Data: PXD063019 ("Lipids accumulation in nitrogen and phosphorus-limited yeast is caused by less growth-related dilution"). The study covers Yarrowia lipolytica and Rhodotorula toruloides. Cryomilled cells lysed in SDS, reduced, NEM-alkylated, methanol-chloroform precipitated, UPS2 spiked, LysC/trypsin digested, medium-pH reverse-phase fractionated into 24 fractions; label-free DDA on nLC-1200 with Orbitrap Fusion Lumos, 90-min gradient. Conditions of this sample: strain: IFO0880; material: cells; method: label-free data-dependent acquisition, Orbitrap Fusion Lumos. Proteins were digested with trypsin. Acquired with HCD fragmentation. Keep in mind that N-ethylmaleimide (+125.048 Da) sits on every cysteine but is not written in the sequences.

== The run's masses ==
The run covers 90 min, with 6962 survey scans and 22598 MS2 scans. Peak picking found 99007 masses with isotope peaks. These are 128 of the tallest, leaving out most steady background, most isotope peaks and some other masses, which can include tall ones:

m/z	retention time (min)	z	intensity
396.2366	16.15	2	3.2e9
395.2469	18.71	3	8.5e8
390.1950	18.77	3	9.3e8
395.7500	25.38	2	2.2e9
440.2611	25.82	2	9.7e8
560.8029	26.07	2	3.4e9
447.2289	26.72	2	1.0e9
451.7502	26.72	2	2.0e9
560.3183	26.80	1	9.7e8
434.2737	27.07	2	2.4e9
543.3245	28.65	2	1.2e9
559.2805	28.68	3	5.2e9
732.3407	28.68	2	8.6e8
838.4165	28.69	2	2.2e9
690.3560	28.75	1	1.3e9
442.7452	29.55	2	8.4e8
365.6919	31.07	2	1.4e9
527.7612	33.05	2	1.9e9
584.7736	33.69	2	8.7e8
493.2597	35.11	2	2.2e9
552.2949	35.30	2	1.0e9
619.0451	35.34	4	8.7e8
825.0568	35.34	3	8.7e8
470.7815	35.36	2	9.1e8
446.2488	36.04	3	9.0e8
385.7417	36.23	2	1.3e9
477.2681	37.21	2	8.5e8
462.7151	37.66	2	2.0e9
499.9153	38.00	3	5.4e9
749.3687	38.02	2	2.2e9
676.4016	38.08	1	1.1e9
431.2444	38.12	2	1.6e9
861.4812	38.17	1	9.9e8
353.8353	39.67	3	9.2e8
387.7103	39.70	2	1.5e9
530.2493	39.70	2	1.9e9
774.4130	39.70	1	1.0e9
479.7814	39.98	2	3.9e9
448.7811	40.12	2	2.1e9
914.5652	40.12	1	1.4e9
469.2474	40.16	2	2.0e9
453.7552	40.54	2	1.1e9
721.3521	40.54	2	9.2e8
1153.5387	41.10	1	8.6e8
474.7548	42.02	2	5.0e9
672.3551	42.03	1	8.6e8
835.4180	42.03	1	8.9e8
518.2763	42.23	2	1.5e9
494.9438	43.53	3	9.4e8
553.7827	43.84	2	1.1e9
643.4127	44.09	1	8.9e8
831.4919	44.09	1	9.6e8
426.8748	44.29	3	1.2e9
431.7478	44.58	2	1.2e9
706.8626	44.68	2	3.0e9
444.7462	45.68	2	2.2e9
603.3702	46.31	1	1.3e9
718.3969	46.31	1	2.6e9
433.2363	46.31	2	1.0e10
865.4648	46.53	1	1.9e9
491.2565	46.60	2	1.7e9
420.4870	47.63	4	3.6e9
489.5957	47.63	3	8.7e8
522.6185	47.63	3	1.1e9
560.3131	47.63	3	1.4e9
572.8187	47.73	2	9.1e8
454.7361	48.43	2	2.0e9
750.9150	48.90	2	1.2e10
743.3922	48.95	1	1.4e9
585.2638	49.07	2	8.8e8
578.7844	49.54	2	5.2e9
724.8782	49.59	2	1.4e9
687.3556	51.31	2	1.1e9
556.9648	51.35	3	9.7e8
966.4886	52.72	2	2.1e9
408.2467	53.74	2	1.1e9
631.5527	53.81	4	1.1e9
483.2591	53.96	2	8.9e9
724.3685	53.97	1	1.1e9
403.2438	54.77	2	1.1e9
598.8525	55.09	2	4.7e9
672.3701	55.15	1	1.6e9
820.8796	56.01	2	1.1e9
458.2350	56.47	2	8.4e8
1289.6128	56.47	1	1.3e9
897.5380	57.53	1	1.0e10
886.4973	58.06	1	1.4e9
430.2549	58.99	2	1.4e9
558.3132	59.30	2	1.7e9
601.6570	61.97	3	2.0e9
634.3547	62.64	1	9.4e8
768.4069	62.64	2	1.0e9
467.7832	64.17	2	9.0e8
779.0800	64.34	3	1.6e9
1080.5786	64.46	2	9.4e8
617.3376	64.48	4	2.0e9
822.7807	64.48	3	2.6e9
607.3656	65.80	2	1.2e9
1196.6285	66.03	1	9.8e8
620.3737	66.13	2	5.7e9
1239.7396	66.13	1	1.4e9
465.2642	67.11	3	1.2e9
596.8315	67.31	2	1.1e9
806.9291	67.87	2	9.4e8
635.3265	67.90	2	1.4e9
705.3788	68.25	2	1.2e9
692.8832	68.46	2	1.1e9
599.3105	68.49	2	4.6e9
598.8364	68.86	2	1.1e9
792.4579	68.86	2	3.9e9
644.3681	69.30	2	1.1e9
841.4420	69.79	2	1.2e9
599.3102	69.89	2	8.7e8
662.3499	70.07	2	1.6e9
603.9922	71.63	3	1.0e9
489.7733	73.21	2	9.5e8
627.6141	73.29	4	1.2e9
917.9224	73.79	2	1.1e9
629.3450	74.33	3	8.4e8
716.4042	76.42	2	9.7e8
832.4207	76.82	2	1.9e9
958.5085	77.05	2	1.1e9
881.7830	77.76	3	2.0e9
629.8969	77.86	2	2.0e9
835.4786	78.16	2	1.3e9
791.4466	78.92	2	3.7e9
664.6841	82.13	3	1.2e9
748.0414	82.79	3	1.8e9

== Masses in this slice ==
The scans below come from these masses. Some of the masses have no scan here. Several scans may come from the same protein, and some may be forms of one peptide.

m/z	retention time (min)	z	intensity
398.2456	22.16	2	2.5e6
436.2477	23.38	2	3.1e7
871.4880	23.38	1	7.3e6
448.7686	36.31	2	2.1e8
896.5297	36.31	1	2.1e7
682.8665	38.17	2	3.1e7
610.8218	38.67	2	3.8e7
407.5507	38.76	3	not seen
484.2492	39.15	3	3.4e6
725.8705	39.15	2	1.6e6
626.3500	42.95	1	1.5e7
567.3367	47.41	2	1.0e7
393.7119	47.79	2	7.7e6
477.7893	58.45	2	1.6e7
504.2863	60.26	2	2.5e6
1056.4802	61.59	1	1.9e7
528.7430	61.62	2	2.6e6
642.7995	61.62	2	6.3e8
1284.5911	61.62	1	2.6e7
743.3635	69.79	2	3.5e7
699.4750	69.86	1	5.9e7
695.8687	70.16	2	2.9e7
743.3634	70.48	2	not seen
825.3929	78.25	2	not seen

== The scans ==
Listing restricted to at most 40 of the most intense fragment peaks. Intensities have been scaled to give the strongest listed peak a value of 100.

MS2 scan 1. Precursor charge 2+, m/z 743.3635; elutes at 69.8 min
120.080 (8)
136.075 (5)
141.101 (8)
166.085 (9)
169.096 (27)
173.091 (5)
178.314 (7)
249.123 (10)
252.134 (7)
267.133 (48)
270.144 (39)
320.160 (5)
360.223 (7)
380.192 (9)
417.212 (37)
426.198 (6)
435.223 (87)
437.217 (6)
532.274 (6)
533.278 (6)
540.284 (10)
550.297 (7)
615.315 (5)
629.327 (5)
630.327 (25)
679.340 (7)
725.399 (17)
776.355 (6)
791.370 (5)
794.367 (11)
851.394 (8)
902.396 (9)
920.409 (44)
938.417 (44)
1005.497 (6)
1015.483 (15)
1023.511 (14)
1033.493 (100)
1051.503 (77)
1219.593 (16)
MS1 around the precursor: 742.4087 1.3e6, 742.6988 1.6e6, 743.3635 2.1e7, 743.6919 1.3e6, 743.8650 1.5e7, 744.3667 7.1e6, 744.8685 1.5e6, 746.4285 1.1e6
Proposed sequence: ELHGLEDGSIPATF (0.99)
Source protein: RHTO0S14e03840g1_1 (RHTO0S_14e03840g, A0A061BKB6)
Matched peaks: 120.080 = immonium F; 141.101 = int PA-CO; 166.085 = y1; 169.096 = int PA; 173.091 = int AT; 249.123 = y2-H2O; 252.134 = int PAT-H2O; 267.133 = y2; 270.144 = int PAT; 320.160 = y3-H2O; 380.192 = b3; 417.212 = y4-H2O; 426.198 = b8++; 435.223 = y4; 437.217 = b4; 550.297 = b5; 679.340 = b6; 776.355 = b7-H2O; 794.367 = b7; 851.394 = b8; 920.409 = b9-H2O; 938.417 = b9; 1023.511 = a10; 1033.493 = b10-H2O; 1051.503 = b10; 1219.593 = b12

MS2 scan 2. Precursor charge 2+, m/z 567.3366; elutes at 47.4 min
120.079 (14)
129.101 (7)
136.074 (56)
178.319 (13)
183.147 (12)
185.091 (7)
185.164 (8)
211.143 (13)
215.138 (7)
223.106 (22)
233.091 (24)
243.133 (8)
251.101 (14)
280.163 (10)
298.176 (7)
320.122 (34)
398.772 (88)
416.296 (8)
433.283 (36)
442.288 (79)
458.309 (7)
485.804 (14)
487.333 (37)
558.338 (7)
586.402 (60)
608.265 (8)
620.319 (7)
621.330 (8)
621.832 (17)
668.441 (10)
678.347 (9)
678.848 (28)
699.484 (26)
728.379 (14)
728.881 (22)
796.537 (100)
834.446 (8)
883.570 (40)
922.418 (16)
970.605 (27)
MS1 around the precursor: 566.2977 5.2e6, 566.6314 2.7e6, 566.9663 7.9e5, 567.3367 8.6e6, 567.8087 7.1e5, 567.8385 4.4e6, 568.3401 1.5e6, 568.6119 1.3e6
Proposed sequence: YSSPIVALRK (0.99)
Source protein: BY PROTMAP: gi|472586130|gb|EMS23658.1| homoisocitrate dehydrogenase [Rhodosporidium toruloides NP11] gi|647397786|emb|CDR41047.1| RHTO0S05e11166g1_1 [Rhodosporidium toruloides] (FGENESH: predicted gene_12.323, A0A0K3CNQ1)
Matched peaks: 129.101 = y1-H2O; 136.074 = immonium Y; 183.147 = int PI-CO; 185.091 = int SP; 211.143 = int PI; 223.106 = a2; 233.091 = b2-H2O; 251.101 = b2; 280.163 = int SPI-H2O; 298.176 = int SPI; 320.122 = b3-H2O; 398.772 = y7++; 416.296 = y3; 433.283 = y8-H2O++; 442.288 = y8++; 485.804 = y9++; 487.333 = y4; 586.402 = y5; 699.484 = y6; 796.537 = y7; 883.570 = y8; 970.605 = y9

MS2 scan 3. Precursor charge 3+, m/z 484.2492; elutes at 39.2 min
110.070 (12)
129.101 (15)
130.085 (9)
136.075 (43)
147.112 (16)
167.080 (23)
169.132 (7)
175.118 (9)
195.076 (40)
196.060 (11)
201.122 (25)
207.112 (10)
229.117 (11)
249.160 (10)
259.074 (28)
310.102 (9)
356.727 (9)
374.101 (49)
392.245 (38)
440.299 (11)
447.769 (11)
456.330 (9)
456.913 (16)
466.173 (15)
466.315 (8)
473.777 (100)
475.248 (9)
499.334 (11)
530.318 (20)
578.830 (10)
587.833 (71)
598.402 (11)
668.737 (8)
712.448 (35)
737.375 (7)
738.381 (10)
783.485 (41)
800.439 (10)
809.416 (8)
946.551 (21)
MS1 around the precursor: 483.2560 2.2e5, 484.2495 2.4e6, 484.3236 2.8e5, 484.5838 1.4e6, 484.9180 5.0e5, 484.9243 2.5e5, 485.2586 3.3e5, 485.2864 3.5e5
Proposed sequence: EM(ox)DLYANVRPVK (0.99)
Source protein: BY PROTMAP: gi|472586130|gb|EMS23658.1| homoisocitrate dehydrogenase [Rhodosporidium toruloides NP11] gi|647397786|emb|CDR41047.1| RHTO0S05e11166g1_1 [Rhodosporidium toruloides] (FGENESH: predicted gene_12.323, A0A0K3CNQ1)
Matched peaks: 129.101 = y1-H2O; 130.085 = y1-NH3; 136.075 = immonium Y; 147.112 = y1; 201.122 = int DL-CO; 229.117 = int DL; 259.074 = b2-H2O; 356.727 = y6++; 374.101 = b3-H2O; 392.245 = y7++; 473.777 = y8++; 499.334 = y4; 530.318 = y9++; 578.830 = y10-H2O++; 587.833 = y10++; 598.402 = y5; 712.448 = y6; 783.485 = y7; 946.551 = y8

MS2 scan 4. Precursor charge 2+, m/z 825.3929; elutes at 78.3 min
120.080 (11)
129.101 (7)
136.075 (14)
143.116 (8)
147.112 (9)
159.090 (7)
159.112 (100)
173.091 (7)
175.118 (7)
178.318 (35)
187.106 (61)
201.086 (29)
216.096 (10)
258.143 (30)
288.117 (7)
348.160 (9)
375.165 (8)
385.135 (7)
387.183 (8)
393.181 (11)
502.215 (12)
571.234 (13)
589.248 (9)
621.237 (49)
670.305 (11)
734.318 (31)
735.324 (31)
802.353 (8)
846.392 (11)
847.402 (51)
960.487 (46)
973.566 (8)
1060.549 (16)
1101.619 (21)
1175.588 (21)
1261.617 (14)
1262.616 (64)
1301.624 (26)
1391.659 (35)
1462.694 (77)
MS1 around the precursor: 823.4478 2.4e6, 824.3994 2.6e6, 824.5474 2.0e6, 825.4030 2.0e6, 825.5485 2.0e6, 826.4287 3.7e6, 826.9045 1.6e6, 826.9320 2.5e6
Proposed sequence: unidentified

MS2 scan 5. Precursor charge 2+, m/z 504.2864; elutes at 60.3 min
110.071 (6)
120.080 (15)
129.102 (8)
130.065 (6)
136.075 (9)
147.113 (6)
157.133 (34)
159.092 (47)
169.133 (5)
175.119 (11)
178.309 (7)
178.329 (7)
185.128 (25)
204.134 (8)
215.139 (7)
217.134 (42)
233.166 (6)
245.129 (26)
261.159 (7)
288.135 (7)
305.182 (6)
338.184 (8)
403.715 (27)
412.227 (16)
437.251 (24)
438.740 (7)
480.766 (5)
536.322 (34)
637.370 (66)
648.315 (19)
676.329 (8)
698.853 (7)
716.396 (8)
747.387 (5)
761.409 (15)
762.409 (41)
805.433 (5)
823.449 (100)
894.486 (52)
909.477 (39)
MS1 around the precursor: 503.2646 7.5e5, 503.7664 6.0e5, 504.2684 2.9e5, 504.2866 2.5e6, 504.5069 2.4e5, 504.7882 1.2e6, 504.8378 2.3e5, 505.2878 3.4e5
Proposed sequence: IAWTVVYR (0.99)
Source protein: 60S ribosomal protein l24 (Rt10032_c12g4751, A0A511KMJ6)
Matched peaks: 136.075 = immonium Y; 157.133 = a2; 159.092 = immonium W; 175.119 = y1; 185.128 = b2; 288.135 = int WT; 338.184 = y2; 403.715 = y6-NH3++; 412.227 = y6++; 437.251 = y3; 438.740 = y7-H2O++; 536.322 = y4; 637.370 = y5; 805.433 = y6-H2O; 823.449 = y6; 894.486 = y7

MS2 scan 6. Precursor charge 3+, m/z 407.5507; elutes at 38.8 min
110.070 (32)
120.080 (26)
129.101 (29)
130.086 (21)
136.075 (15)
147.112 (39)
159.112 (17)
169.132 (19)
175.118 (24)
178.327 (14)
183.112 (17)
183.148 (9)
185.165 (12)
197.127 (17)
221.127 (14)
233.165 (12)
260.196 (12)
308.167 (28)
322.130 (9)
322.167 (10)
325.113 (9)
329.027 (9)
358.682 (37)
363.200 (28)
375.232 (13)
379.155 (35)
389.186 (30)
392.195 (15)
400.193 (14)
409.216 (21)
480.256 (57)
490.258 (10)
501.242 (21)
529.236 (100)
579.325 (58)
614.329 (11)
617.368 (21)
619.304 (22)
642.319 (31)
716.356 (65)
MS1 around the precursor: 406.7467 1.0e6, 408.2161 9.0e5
Proposed sequence: RENEIVASFR (0.99)
Source protein: BY PROTMAP: gi|342319625|gb|EGU11572.1| Importin [Rhodotorula glutinis ATCC 204091] (FGENESH: predicted gene_6.146, A0A0K3CEL4)
Matched peaks: 120.080 = immonium F; 175.118 = y1; 392.195 = y3-NH3; 400.193 = b3; 409.216 = y3; 480.256 = y4; 501.242 = a4; 529.236 = b4; 579.325 = y5; 614.329 = a5; 642.319 = b5

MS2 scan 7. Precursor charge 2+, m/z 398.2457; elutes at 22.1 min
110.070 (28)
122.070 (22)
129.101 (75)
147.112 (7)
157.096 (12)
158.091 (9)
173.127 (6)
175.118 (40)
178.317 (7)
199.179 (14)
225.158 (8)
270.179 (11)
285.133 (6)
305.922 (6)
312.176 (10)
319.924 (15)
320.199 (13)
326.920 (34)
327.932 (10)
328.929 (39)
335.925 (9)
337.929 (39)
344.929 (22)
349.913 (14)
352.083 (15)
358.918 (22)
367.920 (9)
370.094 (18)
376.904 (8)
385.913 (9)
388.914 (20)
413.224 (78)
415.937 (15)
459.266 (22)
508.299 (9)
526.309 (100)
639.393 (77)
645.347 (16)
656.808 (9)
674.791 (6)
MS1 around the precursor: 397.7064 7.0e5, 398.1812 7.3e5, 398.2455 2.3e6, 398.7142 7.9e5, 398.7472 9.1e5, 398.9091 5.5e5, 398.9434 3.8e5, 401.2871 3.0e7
Proposed sequence: GVILTHR (0.85)
Source protein: RHTO0S04e00848g1_1 (RHTO0S_04e00848g, A0A061ANA7)
Matched peaks: 110.070 = immonium H; 129.101 = a2; 157.096 = b2; 158.091 = y1-NH3; 175.118 = y1; 270.179 = b3; 312.176 = y2; 320.199 = y5++; 413.224 = y3; 508.299 = y4-H2O; 526.309 = y4; 639.393 = y5

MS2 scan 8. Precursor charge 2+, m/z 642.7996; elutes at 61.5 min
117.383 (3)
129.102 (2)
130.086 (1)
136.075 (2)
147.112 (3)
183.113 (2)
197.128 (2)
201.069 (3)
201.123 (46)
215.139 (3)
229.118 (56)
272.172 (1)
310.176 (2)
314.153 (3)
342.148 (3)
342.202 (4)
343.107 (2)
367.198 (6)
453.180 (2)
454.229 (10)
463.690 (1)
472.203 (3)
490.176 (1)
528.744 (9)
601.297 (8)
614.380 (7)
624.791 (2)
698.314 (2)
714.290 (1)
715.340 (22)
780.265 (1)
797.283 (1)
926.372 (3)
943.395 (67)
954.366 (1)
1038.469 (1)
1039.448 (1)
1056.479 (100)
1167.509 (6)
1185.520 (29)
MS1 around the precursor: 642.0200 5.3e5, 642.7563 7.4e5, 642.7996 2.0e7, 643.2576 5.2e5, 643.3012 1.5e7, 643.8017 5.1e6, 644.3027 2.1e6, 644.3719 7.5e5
Proposed sequence: VEICNFSGYK (0.99)
Source protein: 60S ribosomal protein l24 (Rt10032_c12g4751, A0A511KMJ6)
Matched peaks: 129.102 = y1-H2O; 130.086 = y1-NH3; 136.075 = immonium Y; 147.112 = y1; 201.123 = a2; 229.118 = b2; 310.176 = y2; 314.153 = int IC-CO; 342.148 = int IC; 342.202 = b3; 343.107 = int CN; 367.198 = y3; 454.229 = y4; 463.690 = y7-NH3++; 472.203 = y7++; 490.176 = int CNF; 528.744 = y8++; 601.297 = y5; 698.314 = y6-NH3; 715.340 = y6; 926.372 = y7-NH3; 943.395 = y7; 1038.469 = y8-H2O; 1039.448 = y8-NH3; 1056.479 = y8; 1167.509 = y9-H2O; 1185.520 = y9

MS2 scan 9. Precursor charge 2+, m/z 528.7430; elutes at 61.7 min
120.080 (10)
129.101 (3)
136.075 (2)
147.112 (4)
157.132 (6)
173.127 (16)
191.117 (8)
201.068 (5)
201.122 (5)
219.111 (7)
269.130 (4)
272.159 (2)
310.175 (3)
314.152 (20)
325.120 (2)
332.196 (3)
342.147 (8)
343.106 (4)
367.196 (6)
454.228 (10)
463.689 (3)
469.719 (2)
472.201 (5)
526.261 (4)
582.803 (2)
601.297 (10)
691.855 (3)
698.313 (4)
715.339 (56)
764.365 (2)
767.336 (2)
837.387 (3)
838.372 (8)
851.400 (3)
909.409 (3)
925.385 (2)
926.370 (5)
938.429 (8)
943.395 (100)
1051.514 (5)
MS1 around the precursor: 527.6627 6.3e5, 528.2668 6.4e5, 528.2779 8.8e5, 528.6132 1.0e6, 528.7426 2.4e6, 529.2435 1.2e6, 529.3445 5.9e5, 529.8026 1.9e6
Relative to scan 8, this peptide measures about 228.11 Da lighter. The two peak together, so the shorter may have broken off the longer in the ion source. The peaks in common include scan 8's y1, y2, y3, y4, y5, y6, y7 and y7++.
Proposed sequence: ICNFSGYK (0.99)
Source protein: 60S ribosomal protein l24 (Rt10032_c12g4751, A0A511KMJ6)
Matched peaks: 120.080 = immonium F; 129.101 = y1-H2O; 136.075 = immonium Y; 147.112 = y1; 310.175 = y2; 314.152 = a2; 342.147 = b2; 343.106 = int CN; 367.196 = y3; 454.228 = y4; 463.689 = y7-NH3++; 472.201 = y7++; 601.297 = y5; 698.313 = y6-NH3; 715.339 = y6; 925.385 = y7-H2O; 926.370 = y7-NH3; 943.395 = y7

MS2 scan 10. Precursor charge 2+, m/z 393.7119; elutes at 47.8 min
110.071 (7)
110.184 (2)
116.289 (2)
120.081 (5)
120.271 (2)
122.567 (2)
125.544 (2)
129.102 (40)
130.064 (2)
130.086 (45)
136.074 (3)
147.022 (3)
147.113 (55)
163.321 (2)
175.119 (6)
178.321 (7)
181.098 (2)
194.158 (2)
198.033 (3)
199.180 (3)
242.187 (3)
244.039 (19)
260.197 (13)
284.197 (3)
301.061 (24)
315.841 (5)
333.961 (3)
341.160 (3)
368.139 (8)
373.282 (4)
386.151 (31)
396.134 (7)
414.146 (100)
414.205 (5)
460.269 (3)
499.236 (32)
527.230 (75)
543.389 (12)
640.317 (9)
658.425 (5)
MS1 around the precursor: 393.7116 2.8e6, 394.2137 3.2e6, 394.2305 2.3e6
Proposed sequence: unidentified

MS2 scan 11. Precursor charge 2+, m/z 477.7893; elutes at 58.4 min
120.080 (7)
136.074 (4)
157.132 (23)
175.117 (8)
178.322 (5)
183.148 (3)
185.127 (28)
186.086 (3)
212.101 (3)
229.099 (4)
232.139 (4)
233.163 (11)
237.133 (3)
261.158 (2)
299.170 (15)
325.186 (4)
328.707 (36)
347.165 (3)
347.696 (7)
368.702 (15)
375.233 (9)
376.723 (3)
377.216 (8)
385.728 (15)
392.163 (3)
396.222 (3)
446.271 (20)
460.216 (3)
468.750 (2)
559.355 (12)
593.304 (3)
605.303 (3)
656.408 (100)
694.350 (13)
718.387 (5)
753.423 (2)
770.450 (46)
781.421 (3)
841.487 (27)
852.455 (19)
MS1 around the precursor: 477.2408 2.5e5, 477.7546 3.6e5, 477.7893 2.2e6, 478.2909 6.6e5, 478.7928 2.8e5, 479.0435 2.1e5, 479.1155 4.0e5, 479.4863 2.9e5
Proposed sequence: IANPLASIR (0.99)
Source protein: BY PROTMAP: gi|472586130|gb|EMS23658.1| homoisocitrate dehydrogenase [Rhodosporidium toruloides NP11] gi|647397786|emb|CDR41047.1| RHTO0S05e11166g1_1 [Rhodosporidium toruloides] (FGENESH: predicted gene_12.323, A0A0K3CNQ1)
Matched peaks: 157.132 = a2; 175.117 = y1; 185.127 = b2; 186.086 = int AN; 212.101 = int NP; 299.170 = b3; 325.186 = int NPL; 328.707 = y6++; 375.233 = y3; 376.723 = y7-H2O++; 377.216 = y7-NH3++; 385.728 = y7++; 396.222 = b4; 446.271 = y4; 559.355 = y5; 656.408 = y6; 753.423 = y7-NH3; 770.450 = y7; 841.487 = y8

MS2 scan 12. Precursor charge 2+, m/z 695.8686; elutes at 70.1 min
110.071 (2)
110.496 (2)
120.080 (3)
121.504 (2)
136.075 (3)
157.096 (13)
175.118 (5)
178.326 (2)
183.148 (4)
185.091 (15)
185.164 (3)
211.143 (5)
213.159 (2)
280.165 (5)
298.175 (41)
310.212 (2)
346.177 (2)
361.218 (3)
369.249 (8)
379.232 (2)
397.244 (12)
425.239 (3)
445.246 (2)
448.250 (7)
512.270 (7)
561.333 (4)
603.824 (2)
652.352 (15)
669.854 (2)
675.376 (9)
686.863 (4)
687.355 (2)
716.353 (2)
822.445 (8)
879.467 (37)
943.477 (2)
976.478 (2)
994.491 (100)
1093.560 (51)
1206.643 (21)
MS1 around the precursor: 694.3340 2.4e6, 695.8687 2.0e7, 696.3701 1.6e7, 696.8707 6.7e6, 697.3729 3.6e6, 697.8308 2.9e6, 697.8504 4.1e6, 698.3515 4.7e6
Proposed sequence: SPLVDGFNLSSVR (0.99)
Source protein: RHTO0S04e00848g1_1 (RHTO0S_04e00848g, A0A061ANA7)
Matched peaks: 120.080 = immonium F; 157.096 = a2; 175.118 = y1; 183.148 = int PL-CO; 185.091 = b2; 185.164 = int LV-CO; 211.143 = int PL; 213.159 = int LV; 280.165 = b3-H2O; 298.175 = b3; 310.212 = int PLV; 361.218 = y3; 369.249 = a4; 379.232 = b4-H2O; 397.244 = b4; 425.239 = int PLVD; 448.250 = y4; 512.270 = b5; 561.333 = y5; 603.824 = y11++; 652.352 = y12++; 675.376 = y6; 686.863 = precursor-H2O++; 687.355 = precursor-NH3++; 716.353 = b7; 822.445 = y7; 879.467 = y8; 943.477 = b9; 976.478 = y9-H2O; 994.491 = y9; 1093.560 = y10; 1206.643 = y11

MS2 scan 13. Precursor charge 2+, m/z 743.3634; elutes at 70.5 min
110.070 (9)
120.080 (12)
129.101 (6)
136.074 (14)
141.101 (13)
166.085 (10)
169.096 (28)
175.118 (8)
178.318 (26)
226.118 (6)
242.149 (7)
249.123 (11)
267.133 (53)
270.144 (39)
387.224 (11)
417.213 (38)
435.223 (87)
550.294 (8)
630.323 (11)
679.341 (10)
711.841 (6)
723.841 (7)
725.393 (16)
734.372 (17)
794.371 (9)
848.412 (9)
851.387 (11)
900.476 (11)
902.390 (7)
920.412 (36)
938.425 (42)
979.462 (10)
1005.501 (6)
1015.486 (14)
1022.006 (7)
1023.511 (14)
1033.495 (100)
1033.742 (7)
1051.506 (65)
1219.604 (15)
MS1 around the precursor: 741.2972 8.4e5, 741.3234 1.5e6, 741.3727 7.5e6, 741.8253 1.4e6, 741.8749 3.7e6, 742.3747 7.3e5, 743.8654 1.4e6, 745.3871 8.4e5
The same precursor as scan 1. The peaks in common include scan 1's b7, b8, b9, b10, b12, y1, y2 and y4.
Proposed sequence: ELHGLEDGSIPATF (0.99)
Source protein: RHTO0S14e03840g1_1 (RHTO0S_14e03840g, A0A061BKB6)
Matched peaks: 110.070 = immonium H; 120.080 = immonium F; 141.101 = int PA-CO; 166.085 = y1; 169.096 = int PA; 249.123 = y2-H2O; 267.133 = y2; 270.144 = int PAT; 417.213 = y4-H2O; 435.223 = y4; 550.294 = b5; 679.341 = b6; 734.372 = precursor-H2O++; 794.371 = b7; 851.387 = b8; 920.412 = b9-H2O; 938.425 = b9; 1023.511 = a10; 1033.495 = b10-H2O; 1051.506 = b10; 1219.604 = b12

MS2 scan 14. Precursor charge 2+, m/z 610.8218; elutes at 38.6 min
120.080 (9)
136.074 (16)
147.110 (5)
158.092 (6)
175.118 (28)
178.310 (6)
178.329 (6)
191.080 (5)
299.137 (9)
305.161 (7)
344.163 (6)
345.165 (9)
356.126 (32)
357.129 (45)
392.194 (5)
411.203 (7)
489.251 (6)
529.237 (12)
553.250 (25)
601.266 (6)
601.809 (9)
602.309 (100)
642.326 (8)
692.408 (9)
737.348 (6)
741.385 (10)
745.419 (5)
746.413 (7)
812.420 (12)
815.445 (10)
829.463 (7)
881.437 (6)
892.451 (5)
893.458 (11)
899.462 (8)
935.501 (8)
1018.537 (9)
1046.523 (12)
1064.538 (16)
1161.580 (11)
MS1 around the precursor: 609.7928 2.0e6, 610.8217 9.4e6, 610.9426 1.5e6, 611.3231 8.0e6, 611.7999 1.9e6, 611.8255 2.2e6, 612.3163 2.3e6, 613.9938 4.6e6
The same neutral mass as scan 6, in a different charge state and at about the same time. Recurring here: scan 6's b4, b5 and y1.
Proposed sequence: RENEIVASFR (0.99)
Source protein: BY PROTMAP: gi|342319625|gb|EGU11572.1| Importin [Rhodotorula glutinis ATCC 204091] (FGENESH: predicted gene_6.146, A0A0K3CEL4)
Matched peaks: 120.080 = immonium F; 158.092 = y1-NH3; 175.118 = y1; 305.161 = y2-NH3; 392.194 = y3-NH3; 529.237 = b4; 601.809 = precursor-H2O++; 602.309 = precursor-NH3++; 642.326 = b5; 692.408 = y6; 741.385 = b6; 812.420 = b7; 881.437 = b8-H2O; 899.462 = b8; 935.501 = y8; 1018.537 = a9; 1046.523 = b9; 1064.538 = y9

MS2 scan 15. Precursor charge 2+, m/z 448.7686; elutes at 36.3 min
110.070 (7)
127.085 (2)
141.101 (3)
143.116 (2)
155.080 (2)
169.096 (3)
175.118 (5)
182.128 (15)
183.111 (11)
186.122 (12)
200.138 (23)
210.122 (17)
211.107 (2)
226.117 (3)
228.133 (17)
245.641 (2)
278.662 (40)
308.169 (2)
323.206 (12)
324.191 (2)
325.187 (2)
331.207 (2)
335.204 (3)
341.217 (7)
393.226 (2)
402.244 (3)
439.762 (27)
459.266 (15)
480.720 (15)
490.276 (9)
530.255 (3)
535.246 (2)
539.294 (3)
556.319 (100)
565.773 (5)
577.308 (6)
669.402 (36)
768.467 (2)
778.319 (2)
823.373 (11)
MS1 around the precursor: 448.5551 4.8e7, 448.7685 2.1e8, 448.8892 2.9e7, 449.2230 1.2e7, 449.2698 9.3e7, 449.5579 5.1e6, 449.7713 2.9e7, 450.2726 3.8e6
Proposed sequence: QVLPGAVGR (0.99)
Source protein: RHTO0S10e01728g1_1 (RHTO0S_10e01728g, A0A061BAD6)
Matched peaks: 127.085 = int PG-CO; 155.080 = int PG; 175.118 = y1; 200.138 = a2; 210.122 = b2-H2O; 211.107 = b2-NH3; 226.117 = int PGA; 228.133 = b2; 278.662 = y6++; 323.206 = b3-H2O; 324.191 = b3-NH3; 325.187 = int PGAV; 331.207 = y3; 335.204 = y7++; 341.217 = b3; 402.244 = y4; 439.762 = precursor-H2O++; 459.266 = y5; 539.294 = y6-NH3; 556.319 = y6; 669.402 = y7; 768.467 = y8

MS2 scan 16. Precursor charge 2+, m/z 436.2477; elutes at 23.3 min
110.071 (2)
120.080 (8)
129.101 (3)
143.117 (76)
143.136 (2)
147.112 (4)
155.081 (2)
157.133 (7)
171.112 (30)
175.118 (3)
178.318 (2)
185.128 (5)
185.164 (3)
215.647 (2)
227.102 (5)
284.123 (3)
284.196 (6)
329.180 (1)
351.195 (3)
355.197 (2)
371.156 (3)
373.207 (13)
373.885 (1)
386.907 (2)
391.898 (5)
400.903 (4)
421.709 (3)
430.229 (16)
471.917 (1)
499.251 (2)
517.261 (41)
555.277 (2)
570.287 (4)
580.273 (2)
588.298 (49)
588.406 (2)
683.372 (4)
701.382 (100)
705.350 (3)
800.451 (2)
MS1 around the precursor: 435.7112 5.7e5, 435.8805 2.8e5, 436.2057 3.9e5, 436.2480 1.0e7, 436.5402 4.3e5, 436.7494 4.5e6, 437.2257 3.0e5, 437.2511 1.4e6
Proposed sequence: AVLASGPEK (0.99)
Source protein: Acyl-CoA N-acyltransferase (FGENESH: predicted gene_7.71, A0A0K3CH26)
Matched peaks: 129.101 = y1-H2O; 143.117 = a2; 147.112 = y1; 155.081 = int GP; 157.133 = int LA-CO; 171.112 = b2; 185.128 = int LA; 227.102 = int PE; 284.123 = int GPE; 284.196 = b3; 329.180 = int LASG; 351.195 = y7++; 355.197 = y3-H2O; 371.156 = int SGPE; 373.207 = y3; 430.229 = y4; 499.251 = y5-H2O; 517.261 = y5; 570.287 = y6-H2O; 588.298 = y6; 683.372 = y7-H2O; 701.382 = y7; 800.451 = y8

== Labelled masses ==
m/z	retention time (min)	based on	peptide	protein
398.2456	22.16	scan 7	GVILTHR	RHTO0S04e00848g1_1 (A0A061ANA7)
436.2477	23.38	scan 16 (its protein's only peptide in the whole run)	AVLASGPEK	Acyl-CoA N-acyltransferase (A0A0K3CH26) (rests on one peptide)
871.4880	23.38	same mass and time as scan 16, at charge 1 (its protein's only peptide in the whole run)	AVLASGPEK	Acyl-CoA N-acyltransferase (A0A0K3CH26) (rests on one peptide)
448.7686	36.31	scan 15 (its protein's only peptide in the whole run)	QVLPGAVGR	RHTO0S10e01728g1_1 (A0A061BAD6) (rests on one peptide)
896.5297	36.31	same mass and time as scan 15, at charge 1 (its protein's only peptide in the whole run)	QVLPGAVGR	RHTO0S10e01728g1_1 (A0A061BAD6) (rests on one peptide)
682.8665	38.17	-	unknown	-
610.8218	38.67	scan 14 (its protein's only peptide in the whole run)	RENEIVASFR	BY PROTMAP: gi|342319625|gb|EGU11572.1| Importin [Rhodotorula glutinis ATCC 204091] (A0A0K3CEL4) (rests on one peptide)
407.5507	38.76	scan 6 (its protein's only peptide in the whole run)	RENEIVASFR	BY PROTMAP: gi|342319625|gb|EGU11572.1| Importin [Rhodotorula glutinis ATCC 204091] (A0A0K3CEL4) (rests on one peptide)
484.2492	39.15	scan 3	EM(ox)DLYANVRPVK	BY PROTMAP: gi|472586130|gb|EMS23658.1| homoisocitrate dehydrogenase [Rhodosporidium toruloides NP11] gi|647397786|emb|CDR41047.1| RHTO0S05e11166g1_1 [Rhodosporidium toruloides] (A0A0K3CNQ1)
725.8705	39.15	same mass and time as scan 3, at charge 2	EM(ox)DLYANVRPVK	BY PROTMAP: gi|472586130|gb|EMS23658.1| homoisocitrate dehydrogenase [Rhodosporidium toruloides NP11] gi|647397786|emb|CDR41047.1| RHTO0S05e11166g1_1 [Rhodosporidium toruloides] (A0A0K3CNQ1)
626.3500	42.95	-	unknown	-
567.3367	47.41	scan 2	YSSPIVALRK	BY PROTMAP: gi|472586130|gb|EMS23658.1| homoisocitrate dehydrogenase [Rhodosporidium toruloides NP11] gi|647397786|emb|CDR41047.1| RHTO0S05e11166g1_1 [Rhodosporidium toruloides] (A0A0K3CNQ1)
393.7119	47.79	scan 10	unknown	-
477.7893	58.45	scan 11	IANPLASIR	BY PROTMAP: gi|472586130|gb|EMS23658.1| homoisocitrate dehydrogenase [Rhodosporidium toruloides NP11] gi|647397786|emb|CDR41047.1| RHTO0S05e11166g1_1 [Rhodosporidium toruloides] (A0A0K3CNQ1)
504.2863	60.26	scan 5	IAWTVVYR	60S ribosomal protein l24 (A0A511KMJ6)
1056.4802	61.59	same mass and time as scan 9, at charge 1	ICNFSGYK	60S ribosomal protein l24 (A0A511KMJ6)
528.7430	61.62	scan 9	ICNFSGYK	60S ribosomal protein l24 (A0A511KMJ6)
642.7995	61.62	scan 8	VEICNFSGYK	60S ribosomal protein l24 (A0A511KMJ6)
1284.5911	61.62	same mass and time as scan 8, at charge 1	VEICNFSGYK	60S ribosomal protein l24 (A0A511KMJ6)
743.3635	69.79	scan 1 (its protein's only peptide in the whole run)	ELHGLEDGSIPATF	RHTO0S14e03840g1_1 (A0A061BKB6) (rests on one peptide)
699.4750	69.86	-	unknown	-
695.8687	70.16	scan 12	SPLVDGFNLSSVR	RHTO0S04e00848g1_1 (A0A061ANA7)
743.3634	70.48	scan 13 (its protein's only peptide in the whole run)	ELHGLEDGSIPATF	RHTO0S14e03840g1_1 (A0A061BKB6) (rests on one peptide)
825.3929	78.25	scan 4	unknown	-

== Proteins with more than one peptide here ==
- Scans 2, 3 and 11: 3 peptides of BY PROTMAP: gi|472586130|gb|EMS23658.1| homoisocitrate dehydrogenase [Rhodosporidium toruloides NP11] gi|647397786|emb|CDR41047.1| RHTO0S05e11166g1_1 [Rhodosporidium toruloides] (FGENESH: predicted gene_12.323, A0A0K3CNQ1). These scans cover residues 93-114 and 303-311 of its 363 residues.
- Scans 5, 8 and 9: 3 peptides of 60S ribosomal protein l24 (Rt10032_c12g4751, A0A511KMJ6). These scans cover residues 3-12 and 49-56 of its 151 residues.
- Scans 7 and 12: 2 peptides of RHTO0S04e00848g1_1 (RHTO0S_04e00848g, A0A061ANA7). These scans cover residues 273-279 and 362-374 of its 630 residues.